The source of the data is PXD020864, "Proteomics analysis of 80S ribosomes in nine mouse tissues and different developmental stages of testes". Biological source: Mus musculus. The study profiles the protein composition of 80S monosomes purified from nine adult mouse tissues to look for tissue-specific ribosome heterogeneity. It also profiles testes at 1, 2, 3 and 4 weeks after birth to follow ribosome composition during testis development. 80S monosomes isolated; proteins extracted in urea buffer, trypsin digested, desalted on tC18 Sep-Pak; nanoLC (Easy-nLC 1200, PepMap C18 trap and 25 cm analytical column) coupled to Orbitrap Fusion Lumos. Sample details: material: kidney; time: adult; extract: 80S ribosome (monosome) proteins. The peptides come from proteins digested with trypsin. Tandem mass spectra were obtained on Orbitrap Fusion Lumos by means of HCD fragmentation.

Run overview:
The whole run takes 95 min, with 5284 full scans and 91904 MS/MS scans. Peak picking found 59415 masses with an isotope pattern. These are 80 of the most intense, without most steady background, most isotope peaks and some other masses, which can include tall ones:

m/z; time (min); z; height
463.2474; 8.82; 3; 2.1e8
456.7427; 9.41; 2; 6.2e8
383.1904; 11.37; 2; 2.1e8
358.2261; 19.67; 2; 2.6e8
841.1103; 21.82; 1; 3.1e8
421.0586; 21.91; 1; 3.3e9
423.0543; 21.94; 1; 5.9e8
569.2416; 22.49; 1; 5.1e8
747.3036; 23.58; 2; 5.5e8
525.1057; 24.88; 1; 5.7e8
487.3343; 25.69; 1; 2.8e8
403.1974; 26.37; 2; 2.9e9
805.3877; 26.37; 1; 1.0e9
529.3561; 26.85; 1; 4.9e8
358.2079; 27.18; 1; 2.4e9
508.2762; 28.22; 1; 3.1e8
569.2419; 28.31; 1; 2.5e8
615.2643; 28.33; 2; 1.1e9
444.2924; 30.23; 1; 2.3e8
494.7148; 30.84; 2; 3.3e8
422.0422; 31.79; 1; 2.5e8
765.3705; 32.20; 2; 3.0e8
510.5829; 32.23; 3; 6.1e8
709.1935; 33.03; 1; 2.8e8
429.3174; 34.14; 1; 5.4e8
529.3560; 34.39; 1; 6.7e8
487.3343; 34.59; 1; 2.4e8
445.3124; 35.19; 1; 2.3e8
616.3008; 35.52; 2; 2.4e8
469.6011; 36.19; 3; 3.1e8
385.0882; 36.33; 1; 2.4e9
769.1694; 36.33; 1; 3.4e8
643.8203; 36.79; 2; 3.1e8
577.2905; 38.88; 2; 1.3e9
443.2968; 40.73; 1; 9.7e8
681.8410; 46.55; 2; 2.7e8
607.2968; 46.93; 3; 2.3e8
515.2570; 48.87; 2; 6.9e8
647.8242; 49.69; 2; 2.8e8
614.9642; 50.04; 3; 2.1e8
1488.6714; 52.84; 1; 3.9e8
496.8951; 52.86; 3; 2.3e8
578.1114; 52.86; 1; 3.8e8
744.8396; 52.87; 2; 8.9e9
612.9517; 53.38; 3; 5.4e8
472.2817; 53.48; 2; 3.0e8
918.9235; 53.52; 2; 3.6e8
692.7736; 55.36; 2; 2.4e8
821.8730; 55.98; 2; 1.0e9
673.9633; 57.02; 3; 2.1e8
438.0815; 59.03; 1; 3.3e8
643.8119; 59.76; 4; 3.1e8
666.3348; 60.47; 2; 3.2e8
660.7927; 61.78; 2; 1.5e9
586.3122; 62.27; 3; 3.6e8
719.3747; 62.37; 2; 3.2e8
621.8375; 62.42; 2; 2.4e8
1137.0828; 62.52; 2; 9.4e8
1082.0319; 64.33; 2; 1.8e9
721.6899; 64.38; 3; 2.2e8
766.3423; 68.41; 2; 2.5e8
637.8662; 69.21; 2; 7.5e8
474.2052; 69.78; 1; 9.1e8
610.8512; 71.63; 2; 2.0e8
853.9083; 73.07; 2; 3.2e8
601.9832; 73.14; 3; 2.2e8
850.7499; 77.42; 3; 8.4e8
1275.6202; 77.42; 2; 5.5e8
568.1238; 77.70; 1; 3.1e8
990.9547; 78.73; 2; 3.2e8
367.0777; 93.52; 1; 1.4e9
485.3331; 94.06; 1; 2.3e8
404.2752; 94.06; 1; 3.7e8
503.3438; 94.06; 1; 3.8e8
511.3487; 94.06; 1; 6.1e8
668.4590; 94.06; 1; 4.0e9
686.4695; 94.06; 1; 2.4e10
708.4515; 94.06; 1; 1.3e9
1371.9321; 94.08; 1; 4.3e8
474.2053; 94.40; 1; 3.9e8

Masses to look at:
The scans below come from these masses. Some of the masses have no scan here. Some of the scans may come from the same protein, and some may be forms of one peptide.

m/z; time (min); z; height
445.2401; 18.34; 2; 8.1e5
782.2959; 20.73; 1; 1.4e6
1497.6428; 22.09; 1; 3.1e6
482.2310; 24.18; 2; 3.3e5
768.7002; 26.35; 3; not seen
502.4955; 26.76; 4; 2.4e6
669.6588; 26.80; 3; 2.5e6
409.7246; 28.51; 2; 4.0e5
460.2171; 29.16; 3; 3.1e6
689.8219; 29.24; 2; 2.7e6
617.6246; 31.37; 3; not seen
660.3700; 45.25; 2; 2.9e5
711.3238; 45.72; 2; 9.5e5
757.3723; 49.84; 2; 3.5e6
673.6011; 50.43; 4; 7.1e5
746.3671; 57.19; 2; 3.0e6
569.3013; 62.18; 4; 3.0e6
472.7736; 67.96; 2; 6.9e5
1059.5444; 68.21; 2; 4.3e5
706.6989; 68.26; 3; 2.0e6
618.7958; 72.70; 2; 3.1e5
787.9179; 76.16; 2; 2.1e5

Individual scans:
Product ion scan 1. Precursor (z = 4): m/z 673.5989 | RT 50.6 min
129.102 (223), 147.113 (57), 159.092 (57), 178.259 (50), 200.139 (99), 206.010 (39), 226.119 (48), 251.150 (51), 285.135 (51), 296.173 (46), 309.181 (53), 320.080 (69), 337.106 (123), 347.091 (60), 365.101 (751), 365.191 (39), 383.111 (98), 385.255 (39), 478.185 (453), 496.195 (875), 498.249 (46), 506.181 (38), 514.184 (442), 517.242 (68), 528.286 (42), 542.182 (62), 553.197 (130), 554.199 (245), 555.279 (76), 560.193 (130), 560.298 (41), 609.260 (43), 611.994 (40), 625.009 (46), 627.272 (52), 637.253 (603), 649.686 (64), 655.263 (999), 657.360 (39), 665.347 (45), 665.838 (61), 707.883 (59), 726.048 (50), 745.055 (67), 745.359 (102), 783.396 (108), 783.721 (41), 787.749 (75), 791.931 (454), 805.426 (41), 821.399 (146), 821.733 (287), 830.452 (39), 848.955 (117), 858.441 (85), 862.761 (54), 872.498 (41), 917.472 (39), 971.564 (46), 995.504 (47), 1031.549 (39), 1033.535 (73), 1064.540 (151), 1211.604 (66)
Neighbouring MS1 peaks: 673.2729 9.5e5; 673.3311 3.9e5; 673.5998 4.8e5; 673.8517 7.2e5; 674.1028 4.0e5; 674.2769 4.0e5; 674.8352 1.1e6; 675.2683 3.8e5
Annotation:
129.102 y1-H2O
147.113 y1
159.092 y3-H2O(2+)
498.249 b8(2+)
517.242 b4
528.286 y15(3+)
555.279 b9(2+)
560.298 y5
611.994 y17(3+)
649.686 y18(3+)
657.360 y12(2+)
707.883 y13(2+)
745.359 b6
787.749 y21(3+)
791.931 y15(2+)
830.452 y22(3+)
848.955 y16(2+)
858.441 b7
872.498 y8
917.472 y17(2+)
971.564 y9
995.504 b8
1031.549 y19(2+)
Proposed peptides:
1. SDKWIDIHNPATNEVVGRVPQSTK (confidence 99%)
From: Methylmalonate-semialdehyde/malonate-semialdehyde dehydrogenase [acylating], mitochondrial (Aldh6a1, Q9EQ20)

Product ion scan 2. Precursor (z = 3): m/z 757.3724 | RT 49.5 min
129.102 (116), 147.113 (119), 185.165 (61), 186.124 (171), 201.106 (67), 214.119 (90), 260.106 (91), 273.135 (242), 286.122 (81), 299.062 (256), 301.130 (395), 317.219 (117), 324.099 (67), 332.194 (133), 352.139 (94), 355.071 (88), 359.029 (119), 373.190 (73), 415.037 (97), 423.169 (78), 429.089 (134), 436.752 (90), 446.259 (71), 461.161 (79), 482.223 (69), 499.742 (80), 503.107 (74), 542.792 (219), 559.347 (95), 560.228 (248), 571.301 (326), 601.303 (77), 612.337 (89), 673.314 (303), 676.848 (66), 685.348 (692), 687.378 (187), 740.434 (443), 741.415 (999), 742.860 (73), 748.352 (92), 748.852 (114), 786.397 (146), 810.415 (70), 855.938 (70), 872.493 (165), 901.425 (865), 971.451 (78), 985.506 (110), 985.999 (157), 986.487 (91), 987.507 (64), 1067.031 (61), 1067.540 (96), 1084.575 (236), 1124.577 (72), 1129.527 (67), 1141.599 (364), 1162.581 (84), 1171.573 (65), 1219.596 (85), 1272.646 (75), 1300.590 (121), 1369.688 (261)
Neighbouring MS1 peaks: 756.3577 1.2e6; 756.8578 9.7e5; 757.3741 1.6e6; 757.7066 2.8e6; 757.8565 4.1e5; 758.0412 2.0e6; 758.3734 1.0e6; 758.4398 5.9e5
Annotation:
129.102 y1-H2O
147.113 y1
186.124 GK internal
260.106 C[Carbamidomethyl]V internal
273.135 a2
286.122 PMG internal
301.130 b2
324.099 YC[Carbamidomethyl] internal
332.194 y3
373.190 C[Carbamidomethyl]VI internal
423.169 YC[Carbamidomethyl]V internal
436.752 y8(2+)
461.161 b3
499.742 b8(2+)
542.792 y10(2+)
560.228 b4
571.301 y11(2+)
673.314 b5
685.348 y13(2+)
687.378 y6
742.860 y14(2+)
786.397 b6
872.493 y8
901.425 b7
1067.031 y19(2+)
1067.540 y10-NH3
1084.575 y10
1124.577 y11-NH3
1129.527 b9
1141.599 y11
1272.646 y12
1369.688 y13
Proposed peptides:
1. HYC[Carbamidomethyl]VILDPMGPDGKNQLGQK (confidence 99%)
From: Major vault protein (Mvp, Q9EQK5)

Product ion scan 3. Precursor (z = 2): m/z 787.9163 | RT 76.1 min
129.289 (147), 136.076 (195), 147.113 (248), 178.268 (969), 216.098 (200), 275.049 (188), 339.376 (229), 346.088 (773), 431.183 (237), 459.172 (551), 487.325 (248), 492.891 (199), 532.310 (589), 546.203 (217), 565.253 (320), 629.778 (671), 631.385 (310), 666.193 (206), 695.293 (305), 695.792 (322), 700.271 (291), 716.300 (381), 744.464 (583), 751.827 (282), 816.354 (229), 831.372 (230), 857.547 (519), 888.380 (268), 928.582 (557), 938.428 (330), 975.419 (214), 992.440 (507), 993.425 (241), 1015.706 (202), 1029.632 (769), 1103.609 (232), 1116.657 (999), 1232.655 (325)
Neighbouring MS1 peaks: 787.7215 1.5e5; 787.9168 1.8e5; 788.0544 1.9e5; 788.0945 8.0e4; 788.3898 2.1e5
Annotation:
147.113 y1
275.049 b2
346.088 b3
459.172 b4
532.310 y5
546.203 b5
631.385 y6
700.271 b7-H2O
744.464 y7
831.372 b8
857.547 y8
928.582 y9
1029.632 y10
1116.657 y11
Proposed peptides:
1. C[Pyro-carbamidomethyl]MALSTAILVGEAKK (confidence 75%)
From: Methylmalonate-semialdehyde/malonate-semialdehyde dehydrogenase [acylating], mitochondrial (Aldh6a1, Q9EQ20), if the peptide is right

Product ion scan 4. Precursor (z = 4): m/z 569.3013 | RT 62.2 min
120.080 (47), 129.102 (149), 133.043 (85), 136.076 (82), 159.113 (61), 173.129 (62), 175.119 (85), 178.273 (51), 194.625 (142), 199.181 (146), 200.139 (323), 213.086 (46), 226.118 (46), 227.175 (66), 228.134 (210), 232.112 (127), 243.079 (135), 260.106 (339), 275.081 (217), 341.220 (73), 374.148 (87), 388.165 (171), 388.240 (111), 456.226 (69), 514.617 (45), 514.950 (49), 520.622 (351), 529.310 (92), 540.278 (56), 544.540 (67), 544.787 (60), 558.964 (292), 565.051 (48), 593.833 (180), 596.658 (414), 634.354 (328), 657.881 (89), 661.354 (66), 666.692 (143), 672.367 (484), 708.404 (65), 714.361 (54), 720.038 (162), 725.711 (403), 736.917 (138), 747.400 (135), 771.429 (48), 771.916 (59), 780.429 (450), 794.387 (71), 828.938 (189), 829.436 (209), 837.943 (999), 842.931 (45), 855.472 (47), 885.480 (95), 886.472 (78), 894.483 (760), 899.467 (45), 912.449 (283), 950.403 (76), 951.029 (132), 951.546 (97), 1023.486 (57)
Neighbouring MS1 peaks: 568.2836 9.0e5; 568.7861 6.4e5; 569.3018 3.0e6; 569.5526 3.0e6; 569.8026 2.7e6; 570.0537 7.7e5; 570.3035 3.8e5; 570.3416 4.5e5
Annotation:
133.043 immonium C(cam)
175.119 y1
194.625 y3(2+)
199.181 LI-CO internal
200.139 NL-CO internal
227.175 LI internal
228.134 NL internal
232.112 a2
260.106 b2
275.081 C[Carbamidomethyl]N internal
341.220 NLI internal
374.148 b3
388.165 C[Carbamidomethyl]NL internal
388.240 y3
520.622 y15(3+)
529.310 y10(2+)
558.964 y16(3+)
565.051 p-NH3(4+)
593.833 y11(2+)
596.658 y17(3+)
634.354 y18(3+)
657.881 y12(2+)
672.367 y19(3+)
708.404 y13(2+)
725.711 y20(3+)
736.917 y14(2+)
771.429 y15-H2O(2+)
771.916 y15-NH3(2+)
780.429 y15(2+)
828.938 y16-H2O(2+)
829.436 y16-NH3(2+)
837.943 y16(2+)
885.480 y17-H2O(2+)
886.472 b17(2+)
894.483 y17(2+)
951.029 y18(2+)
Proposed peptides:
1. VC[Carbamidomethyl]NLIDSGTKEGASILLDGRR (confidence 99%)
From: Methylmalonate-semialdehyde/malonate-semialdehyde dehydrogenase [acylating], mitochondrial (Aldh6a1, Q9EQ20)

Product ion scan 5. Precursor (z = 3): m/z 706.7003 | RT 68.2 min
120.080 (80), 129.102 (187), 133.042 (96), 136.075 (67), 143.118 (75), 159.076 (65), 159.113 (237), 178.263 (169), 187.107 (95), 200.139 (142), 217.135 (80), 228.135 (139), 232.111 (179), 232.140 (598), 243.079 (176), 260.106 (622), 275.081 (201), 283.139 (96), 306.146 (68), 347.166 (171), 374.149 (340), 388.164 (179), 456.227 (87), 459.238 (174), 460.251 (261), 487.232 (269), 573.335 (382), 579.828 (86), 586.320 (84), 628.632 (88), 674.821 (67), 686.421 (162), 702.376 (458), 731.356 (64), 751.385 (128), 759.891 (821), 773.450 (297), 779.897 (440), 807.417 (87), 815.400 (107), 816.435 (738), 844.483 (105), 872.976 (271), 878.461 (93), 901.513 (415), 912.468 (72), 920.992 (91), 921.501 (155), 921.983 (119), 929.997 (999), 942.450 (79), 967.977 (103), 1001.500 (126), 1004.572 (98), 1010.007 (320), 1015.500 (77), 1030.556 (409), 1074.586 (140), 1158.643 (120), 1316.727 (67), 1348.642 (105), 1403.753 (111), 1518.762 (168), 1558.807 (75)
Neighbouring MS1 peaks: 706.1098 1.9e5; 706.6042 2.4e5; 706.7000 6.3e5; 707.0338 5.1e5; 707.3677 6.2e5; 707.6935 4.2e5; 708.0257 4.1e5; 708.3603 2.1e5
Compared with scan 4, the neutral mass is about 156.10 Da lighter. The peaks in common include scan 4's b2 and b3. Shifted by that mass, divided by the ion's charge: that scan's y3 to 232.140 (y2 here), y12(2+) to 579.828 (y11(2+) here), y15(2+) to 702.376 (y14(2+) here), y16(2+) to 759.891 (y15(2+) here), y17(2+) to 816.435 (y16(2+) here).
Annotation:
133.042 immonium C(cam)
159.076 GT internal
200.139 NL-CO internal
228.135 NL internal
232.111 a2
232.140 y2
260.106 b2
275.081 C[Carbamidomethyl]N internal
347.166 y3
374.149 b3
388.164 C[Carbamidomethyl]NL internal
459.238 a4
460.251 y4
487.232 b4
573.335 y5
579.828 y11(2+)
686.421 y6
702.376 y14(2+)
751.385 y15-NH3(2+)
759.891 y15(2+)
773.450 y7
807.417 y16-H2O(2+)
816.435 y16(2+)
844.483 y8
872.976 y17(2+)
901.513 y9
920.992 y18-H2O(2+)
921.501 y18-H2O(2+)+i
929.997 y18(2+)
1001.500 y19-NH3(2+)
1010.007 y19(2+)
1030.556 y10
1158.643 y11
1316.727 y13
1403.753 y14
1518.762 y15
Proposed peptides:
1. VC[Carbamidomethyl]NLIDSGTKEGASILLDGR (confidence 99%)
From: Methylmalonate-semialdehyde/malonate-semialdehyde dehydrogenase [acylating], mitochondrial (Aldh6a1, Q9EQ20)

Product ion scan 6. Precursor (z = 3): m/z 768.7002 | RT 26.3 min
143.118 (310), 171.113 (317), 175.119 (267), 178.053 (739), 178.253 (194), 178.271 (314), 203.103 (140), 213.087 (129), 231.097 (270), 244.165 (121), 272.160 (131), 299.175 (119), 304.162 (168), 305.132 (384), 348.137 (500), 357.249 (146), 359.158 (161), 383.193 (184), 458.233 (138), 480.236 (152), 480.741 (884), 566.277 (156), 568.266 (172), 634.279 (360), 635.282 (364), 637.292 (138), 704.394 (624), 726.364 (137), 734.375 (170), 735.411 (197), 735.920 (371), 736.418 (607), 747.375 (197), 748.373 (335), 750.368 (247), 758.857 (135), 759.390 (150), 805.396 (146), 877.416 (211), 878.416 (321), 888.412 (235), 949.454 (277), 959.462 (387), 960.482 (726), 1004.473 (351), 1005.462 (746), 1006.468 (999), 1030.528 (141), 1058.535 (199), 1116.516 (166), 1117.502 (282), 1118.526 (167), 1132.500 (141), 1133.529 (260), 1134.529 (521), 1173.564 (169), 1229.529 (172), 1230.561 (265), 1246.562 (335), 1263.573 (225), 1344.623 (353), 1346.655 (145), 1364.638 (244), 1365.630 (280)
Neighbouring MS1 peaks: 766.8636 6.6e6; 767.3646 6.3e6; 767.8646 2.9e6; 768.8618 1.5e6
Annotation:
175.119 y1
203.103 a2
213.087 b2-H2O
231.097 b2
304.162 y2
458.233 b4
480.236 b9(2+)
480.741 y8(2+)
566.277 y10(2+)
734.375 y6
759.390 b7
888.412 b8
959.462 b9
960.482 y8
1030.528 a10
1058.535 b10
1173.564 b11
1229.529 y11-NH3
1230.561 b12
1246.562 y11
1344.623 b13
Proposed peptides:
1. ETARPGFEAVDGNPETNKSER (confidence 99%)
From: Golgi-specific brefeldin A-resistance guanine nucleotide exchange factor 1 (Gbf1, Q6DFZ1)

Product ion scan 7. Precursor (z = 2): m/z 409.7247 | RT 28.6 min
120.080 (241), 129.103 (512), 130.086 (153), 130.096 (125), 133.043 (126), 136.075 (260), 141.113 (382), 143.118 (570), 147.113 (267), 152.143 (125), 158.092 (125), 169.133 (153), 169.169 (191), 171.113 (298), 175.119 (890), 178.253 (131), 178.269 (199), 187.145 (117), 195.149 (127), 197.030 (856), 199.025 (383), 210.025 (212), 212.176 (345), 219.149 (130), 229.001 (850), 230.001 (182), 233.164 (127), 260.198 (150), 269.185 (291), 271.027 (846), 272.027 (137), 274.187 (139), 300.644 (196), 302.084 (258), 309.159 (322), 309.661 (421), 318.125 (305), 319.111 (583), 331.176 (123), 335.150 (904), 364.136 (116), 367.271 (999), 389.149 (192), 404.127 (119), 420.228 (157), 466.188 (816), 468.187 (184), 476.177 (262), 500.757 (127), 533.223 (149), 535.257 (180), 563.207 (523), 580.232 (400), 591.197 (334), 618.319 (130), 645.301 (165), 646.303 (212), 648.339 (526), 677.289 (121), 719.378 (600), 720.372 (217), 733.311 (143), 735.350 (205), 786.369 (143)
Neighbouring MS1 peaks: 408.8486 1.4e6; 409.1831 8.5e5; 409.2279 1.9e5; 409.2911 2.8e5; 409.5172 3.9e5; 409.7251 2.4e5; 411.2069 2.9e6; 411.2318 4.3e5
Annotation:
129.103 y1-H2O
130.086 y1-NH3
133.043 immonium C(cam)
143.118 a2
147.113 y1
171.113 b2
260.198 y2
420.228 y3
535.257 y4
648.339 y5
719.378 y6
Proposed peptides:
1. VALDC[Carbamidomethyl]IK (confidence 90%)
From: Golgi-specific brefeldin A-resistance guanine nucleotide exchange factor 1 (Gbf1, Q6DFZ1)

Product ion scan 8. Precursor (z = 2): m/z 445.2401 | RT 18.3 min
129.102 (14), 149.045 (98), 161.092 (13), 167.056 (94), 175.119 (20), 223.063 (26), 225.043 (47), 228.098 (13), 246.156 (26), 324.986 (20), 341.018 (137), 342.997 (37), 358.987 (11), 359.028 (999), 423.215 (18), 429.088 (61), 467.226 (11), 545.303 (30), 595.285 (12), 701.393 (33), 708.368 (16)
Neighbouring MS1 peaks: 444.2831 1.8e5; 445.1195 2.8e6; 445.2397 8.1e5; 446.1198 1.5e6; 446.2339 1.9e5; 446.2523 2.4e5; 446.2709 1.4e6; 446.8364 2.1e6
Annotation:
161.092 a2
175.119 y1
228.098 b3-H2O
246.156 y2
545.303 y5
701.393 y7
Proposed peptides:
1. STGVALDAR (confidence 90%)
From: Golgi-specific brefeldin A-resistance guanine nucleotide exchange factor 1 (Gbf1, Q6DFZ1)

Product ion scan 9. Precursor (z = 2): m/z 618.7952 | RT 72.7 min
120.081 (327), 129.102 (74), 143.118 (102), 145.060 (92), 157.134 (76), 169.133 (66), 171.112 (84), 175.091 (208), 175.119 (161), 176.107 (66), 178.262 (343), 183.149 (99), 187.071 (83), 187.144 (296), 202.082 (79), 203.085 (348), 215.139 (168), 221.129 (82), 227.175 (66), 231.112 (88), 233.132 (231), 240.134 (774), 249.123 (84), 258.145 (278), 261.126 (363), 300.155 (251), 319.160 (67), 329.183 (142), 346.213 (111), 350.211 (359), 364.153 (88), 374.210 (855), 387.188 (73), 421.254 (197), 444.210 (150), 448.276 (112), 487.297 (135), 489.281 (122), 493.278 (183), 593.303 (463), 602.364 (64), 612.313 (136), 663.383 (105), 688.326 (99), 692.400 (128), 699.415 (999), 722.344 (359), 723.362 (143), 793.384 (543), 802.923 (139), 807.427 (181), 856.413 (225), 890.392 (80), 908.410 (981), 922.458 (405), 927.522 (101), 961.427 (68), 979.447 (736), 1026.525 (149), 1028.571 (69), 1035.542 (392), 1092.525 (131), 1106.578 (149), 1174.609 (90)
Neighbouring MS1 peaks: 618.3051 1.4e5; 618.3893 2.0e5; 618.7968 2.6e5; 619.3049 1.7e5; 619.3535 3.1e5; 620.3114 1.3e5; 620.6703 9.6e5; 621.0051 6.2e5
Annotation:
120.081 immonium F
145.060 b1
175.119 y1
240.134 b2-H2O
258.145 b2
300.155 LAD internal
329.183 b3
421.254 y3
444.210 b4
593.303 y5
722.344 y6
793.384 y7
890.392 y8-H2O
908.410 y8
961.427 y9-H2O
979.447 y9
1092.525 y10
Proposed peptides:
1. [Carbamyl]-TLADAEGDVFR (confidence 90%)
From: Methylmalonate-semialdehyde/malonate-semialdehyde dehydrogenase [acylating], mitochondrial (Aldh6a1, Q9EQ20)

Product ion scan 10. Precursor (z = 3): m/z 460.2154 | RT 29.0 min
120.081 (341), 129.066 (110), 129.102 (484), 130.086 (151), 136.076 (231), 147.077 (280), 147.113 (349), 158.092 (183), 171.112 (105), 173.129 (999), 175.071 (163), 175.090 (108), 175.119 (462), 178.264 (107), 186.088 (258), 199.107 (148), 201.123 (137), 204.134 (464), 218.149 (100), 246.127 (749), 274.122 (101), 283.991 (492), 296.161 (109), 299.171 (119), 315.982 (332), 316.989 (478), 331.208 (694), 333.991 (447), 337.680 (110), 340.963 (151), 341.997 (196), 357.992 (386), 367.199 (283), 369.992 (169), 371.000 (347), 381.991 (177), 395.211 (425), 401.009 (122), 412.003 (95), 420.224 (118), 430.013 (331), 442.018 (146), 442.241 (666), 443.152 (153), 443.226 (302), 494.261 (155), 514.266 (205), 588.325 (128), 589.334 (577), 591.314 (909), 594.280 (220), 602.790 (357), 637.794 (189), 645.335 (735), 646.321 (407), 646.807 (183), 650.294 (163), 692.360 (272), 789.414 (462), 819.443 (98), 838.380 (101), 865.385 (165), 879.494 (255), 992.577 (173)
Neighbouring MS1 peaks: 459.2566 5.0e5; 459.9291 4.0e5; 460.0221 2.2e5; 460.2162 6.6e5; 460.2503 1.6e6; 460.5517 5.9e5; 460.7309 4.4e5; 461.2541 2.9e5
Annotation:
120.081 immonium F
129.102 y1-H2O
130.086 y1-NH3
136.076 immonium Y
147.077 a2
147.113 y1
175.071 b2
204.134 y2
367.199 y3
514.266 y4
594.280 y10-NH3(2+)
602.790 y10(2+)
637.794 y11-NH3(2+)
650.294 b6
865.385 b8
Proposed peptides:
1. SSFRGDTNFYGK (confidence 99%)
From: Methylmalonate-semialdehyde/malonate-semialdehyde dehydrogenase [acylating], mitochondrial (Aldh6a1, Q9EQ20)
Probable second peptide in the scan: MPTPPSYK, charge 2, m/z 460.73; its peaks: y4 494.261, y5 591.314, y6 692.360, y7 789.414

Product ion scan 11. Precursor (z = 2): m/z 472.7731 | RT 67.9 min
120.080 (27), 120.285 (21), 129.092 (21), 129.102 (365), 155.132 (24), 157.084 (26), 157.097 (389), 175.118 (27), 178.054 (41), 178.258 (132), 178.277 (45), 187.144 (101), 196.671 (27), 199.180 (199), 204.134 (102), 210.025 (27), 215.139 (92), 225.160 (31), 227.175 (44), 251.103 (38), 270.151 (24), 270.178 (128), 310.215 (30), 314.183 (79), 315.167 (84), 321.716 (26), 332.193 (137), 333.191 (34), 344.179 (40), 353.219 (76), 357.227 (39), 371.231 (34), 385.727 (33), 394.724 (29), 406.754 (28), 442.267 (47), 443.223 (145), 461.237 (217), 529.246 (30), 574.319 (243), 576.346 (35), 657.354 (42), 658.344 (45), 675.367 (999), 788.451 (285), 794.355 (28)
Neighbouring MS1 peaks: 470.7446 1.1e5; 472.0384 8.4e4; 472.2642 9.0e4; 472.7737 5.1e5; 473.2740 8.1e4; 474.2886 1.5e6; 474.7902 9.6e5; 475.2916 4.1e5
Annotation:
129.102 a1
157.097 b1
187.144 IT-CO internal
204.134 y2
215.139 IT internal
270.178 b2
314.183 y3-H2O
315.167 y3-NH3
332.193 y3
344.179 TLE internal
353.219 b3-H2O
371.231 b3
385.727 y7-H2O(2+)
443.223 y4-H2O
461.237 y4
574.319 y5
657.354 y6-H2O
658.344 y6-NH3
675.367 y6
788.451 y7
Proposed peptides:
1. [Carbamyl]-LITLEQGK (confidence 85%)
From: Methylmalonate-semialdehyde/malonate-semialdehyde dehydrogenase [acylating], mitochondrial (Aldh6a1, Q9EQ20)

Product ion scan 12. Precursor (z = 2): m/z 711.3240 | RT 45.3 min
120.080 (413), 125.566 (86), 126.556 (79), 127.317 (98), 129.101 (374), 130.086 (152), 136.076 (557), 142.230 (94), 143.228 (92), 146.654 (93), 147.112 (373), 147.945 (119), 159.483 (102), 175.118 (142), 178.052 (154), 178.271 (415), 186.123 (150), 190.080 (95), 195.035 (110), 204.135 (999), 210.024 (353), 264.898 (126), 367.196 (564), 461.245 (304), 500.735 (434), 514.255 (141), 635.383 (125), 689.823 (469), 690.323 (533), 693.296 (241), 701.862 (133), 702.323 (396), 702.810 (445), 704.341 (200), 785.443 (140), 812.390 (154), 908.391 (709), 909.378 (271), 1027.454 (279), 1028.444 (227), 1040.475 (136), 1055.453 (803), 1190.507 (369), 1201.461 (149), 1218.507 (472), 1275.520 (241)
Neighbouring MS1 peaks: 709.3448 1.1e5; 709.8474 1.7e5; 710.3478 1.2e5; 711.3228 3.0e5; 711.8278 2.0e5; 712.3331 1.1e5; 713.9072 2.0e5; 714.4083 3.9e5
Annotation:
120.080 immonium F
129.101 y1-H2O
130.086 y1-NH3
136.076 immonium Y
147.112 y1
186.123 y2-H2O
190.080 a2
204.135 y2
367.196 y3
693.296 b6
702.323 p-H2O(2+)
702.810 p-NH3(2+)
908.391 b8
1027.454 a9
1040.475 y9-NH3
1055.453 b9
1218.507 b10
1275.520 b11
Proposed peptides:
1. [Carbamyl]-SSFRGDTNFYGK (confidence 35%)
From: Methylmalonate-semialdehyde/malonate-semialdehyde dehydrogenase [acylating], mitochondrial (Aldh6a1, Q9EQ20), if the peptide is right

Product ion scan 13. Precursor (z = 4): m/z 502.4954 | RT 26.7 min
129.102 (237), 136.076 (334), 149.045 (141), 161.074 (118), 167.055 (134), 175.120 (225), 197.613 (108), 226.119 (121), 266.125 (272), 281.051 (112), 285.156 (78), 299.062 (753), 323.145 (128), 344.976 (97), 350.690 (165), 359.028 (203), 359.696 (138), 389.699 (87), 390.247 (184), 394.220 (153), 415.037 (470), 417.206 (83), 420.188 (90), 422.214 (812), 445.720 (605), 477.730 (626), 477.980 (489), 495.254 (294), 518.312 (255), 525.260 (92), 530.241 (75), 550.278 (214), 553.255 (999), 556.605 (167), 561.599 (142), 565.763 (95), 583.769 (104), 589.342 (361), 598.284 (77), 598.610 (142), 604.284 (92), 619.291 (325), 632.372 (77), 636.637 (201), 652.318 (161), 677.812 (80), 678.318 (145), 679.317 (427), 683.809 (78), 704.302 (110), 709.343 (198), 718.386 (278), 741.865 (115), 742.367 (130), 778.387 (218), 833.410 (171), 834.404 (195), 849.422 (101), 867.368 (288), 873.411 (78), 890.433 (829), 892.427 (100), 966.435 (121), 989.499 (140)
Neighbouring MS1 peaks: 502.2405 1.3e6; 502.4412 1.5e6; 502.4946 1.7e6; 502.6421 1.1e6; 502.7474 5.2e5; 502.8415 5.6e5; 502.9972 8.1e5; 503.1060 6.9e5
Annotation:
175.120 y1
389.699 y6(2+)
477.730 y17(4+)
477.980 y17(4+)+i
495.254 b5-H2O
550.278 y4
561.599 y15(3+)
583.769 y10(2+)
604.284 y16(3+)
636.637 y17(3+)
679.317 y5
683.809 y12(2+)
778.387 y6
849.422 y7
Proposed peptides:
1. VPQSTKAEMDAAVESC[Carbamidomethyl]KR (confidence 90%)
From: Methylmalonate-semialdehyde/malonate-semialdehyde dehydrogenase [acylating], mitochondrial (Aldh6a1, Q9EQ20)

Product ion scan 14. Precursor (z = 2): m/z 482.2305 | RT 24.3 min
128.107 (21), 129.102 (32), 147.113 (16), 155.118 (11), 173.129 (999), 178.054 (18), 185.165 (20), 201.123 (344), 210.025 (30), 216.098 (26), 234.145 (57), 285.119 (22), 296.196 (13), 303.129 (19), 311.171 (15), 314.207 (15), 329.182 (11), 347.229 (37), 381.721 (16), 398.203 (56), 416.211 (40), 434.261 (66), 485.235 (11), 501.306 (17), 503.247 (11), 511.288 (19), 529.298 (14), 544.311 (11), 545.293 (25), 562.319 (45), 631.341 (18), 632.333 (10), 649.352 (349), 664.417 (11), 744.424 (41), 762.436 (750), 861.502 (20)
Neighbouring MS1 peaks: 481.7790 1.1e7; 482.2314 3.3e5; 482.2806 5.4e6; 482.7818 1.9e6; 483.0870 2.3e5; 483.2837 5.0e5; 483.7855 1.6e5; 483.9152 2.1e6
Annotation: none
Proposed peptides:
1. MTLEDAQR (confidence 60%)
From: Kynurenine formamidase (Afmid, Q8K4H1), if the peptide is right

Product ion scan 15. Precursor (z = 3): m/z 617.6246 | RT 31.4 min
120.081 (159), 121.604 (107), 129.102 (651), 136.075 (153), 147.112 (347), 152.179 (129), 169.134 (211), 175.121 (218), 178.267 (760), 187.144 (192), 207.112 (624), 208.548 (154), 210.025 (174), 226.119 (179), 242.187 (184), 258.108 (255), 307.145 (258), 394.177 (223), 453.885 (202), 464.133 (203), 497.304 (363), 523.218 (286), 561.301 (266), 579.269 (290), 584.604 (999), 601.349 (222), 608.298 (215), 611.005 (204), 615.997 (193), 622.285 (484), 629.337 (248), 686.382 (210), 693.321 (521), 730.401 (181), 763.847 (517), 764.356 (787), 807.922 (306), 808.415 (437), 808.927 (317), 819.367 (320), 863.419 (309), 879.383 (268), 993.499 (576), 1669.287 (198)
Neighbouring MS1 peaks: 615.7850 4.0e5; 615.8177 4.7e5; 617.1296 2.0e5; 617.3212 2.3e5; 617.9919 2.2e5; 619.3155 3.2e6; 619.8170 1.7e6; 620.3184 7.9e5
Compared with scan 13, the neutral mass is about 156.10 Da lighter. Shifted by that mass, divided by the ion's charge: that scan's y4 to 394.177 (y3 here), y5 to 523.218 (y4 here), y6 to 622.285 (y5 here), y7 to 693.321 (y6 here), y17(3+) to 584.604 (y16(3+) here).
Annotation:
129.102 y1-H2O
147.112 y1
169.134 a2
258.108 DAA internal
307.145 y2
394.177 y3
523.218 y4
584.604 y16(3+)
622.285 y5
693.321 y6
763.847 y14(2+)
764.356 y7
819.367 y15-NH3(2+)
879.383 y8
Proposed peptides:
1. VPQSTKAEMDAAVESC[Carbamidomethyl]K (confidence 99%)
From: Methylmalonate-semialdehyde/malonate-semialdehyde dehydrogenase [acylating], mitochondrial (Aldh6a1, Q9EQ20)

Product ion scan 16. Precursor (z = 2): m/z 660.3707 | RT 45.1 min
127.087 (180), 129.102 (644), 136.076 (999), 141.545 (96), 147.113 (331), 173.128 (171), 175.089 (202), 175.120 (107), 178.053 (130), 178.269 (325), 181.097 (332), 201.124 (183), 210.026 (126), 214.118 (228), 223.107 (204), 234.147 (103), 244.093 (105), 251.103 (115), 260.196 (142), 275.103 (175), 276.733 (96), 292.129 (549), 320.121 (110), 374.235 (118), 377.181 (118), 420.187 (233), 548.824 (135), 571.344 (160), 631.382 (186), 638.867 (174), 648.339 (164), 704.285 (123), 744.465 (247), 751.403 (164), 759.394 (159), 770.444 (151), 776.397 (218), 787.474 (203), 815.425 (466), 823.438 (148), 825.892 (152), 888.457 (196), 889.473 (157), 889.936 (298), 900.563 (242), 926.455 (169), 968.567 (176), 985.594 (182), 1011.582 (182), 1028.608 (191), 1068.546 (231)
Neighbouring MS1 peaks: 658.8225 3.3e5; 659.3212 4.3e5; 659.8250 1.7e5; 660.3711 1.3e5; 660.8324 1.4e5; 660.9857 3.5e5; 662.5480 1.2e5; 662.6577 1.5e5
Annotation:
129.102 y1-H2O
136.076 immonium Y
147.113 y1
260.196 y2
275.103 b2-NH3
292.129 b2
374.235 y3
420.187 b3
770.444 y6-NH3
787.474 y6
900.563 y7
1011.582 y8-NH3
1028.608 y8
Proposed peptides:
1. YQQLIK[Carbamyl]ENLK (confidence 55%)
From: Methylmalonate-semialdehyde/malonate-semialdehyde dehydrogenase [acylating], mitochondrial (Aldh6a1, Q9EQ20), if the peptide is right

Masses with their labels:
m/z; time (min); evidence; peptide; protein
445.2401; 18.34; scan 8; STGVALDAR; Gbf1
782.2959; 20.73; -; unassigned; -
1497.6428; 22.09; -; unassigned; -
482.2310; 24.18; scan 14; MTLEDAQR (uncertain); Afmid, if the peptide is right
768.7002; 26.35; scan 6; ETARPGFEAVDGNPETNKSER; Gbf1
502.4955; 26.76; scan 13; VPQSTKAEMDAAVESC[Carbamidomethyl]KR; Aldh6a1
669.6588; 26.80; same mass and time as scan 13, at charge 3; VPQSTKAEMDAAVESC[Carbamidomethyl]KR; Aldh6a1
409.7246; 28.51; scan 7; VALDC[Carbamidomethyl]IK; Gbf1
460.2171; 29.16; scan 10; SSFRGDTNFYGK; Aldh6a1
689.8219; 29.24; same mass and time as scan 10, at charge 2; SSFRGDTNFYGK; Aldh6a1
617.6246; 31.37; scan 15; VPQSTKAEMDAAVESC[Carbamidomethyl]K; Aldh6a1
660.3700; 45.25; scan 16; YQQLIK[Carbamyl]ENLK (uncertain); Aldh6a1, if the peptide is right
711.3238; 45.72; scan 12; [Carbamyl]-SSFRGDTNFYGK (only a guess); Aldh6a1, if the peptide is right
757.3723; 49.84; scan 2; HYC[Carbamidomethyl]VILDPMGPDGKNQLGQK; Mvp
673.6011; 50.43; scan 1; SDKWIDIHNPATNEVVGRVPQSTK; Aldh6a1
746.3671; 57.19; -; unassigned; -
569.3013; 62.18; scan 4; VC[Carbamidomethyl]NLIDSGTKEGASILLDGRR; Aldh6a1
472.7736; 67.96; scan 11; [Carbamyl]-LITLEQGK; Aldh6a1
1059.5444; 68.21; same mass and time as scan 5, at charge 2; VC[Carbamidomethyl]NLIDSGTKEGASILLDGR; Aldh6a1
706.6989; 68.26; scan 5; VC[Carbamidomethyl]NLIDSGTKEGASILLDGR; Aldh6a1
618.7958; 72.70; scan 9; [Carbamyl]-TLADAEGDVFR; Aldh6a1
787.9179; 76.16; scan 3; C[Pyro-carbamidomethyl]MALSTAILVGEAKK (uncertain); Aldh6a1, if the peptide is right

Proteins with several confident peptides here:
- Scans 1, 4, 5, 9, 10, 11, 13 and 15: 8 peptides of Methylmalonate-semialdehyde/malonate-semialdehyde dehydrogenase [acylating], mitochondrial (Aldh6a1, Q9EQ20). These scans cover residues 53-88, 122-140, 367-387 and 489-500 of its 535 residues. Scans 3, 12 and 16 may belong here too.
- Scans 6, 7 and 8: 3 peptides of Golgi-specific brefeldin A-resistance guanine nucleotide exchange factor 1 (Gbf1, Q6DFZ1). These scans cover residues 607-627, 634-642 and 1106-1112 of its 1861 residues.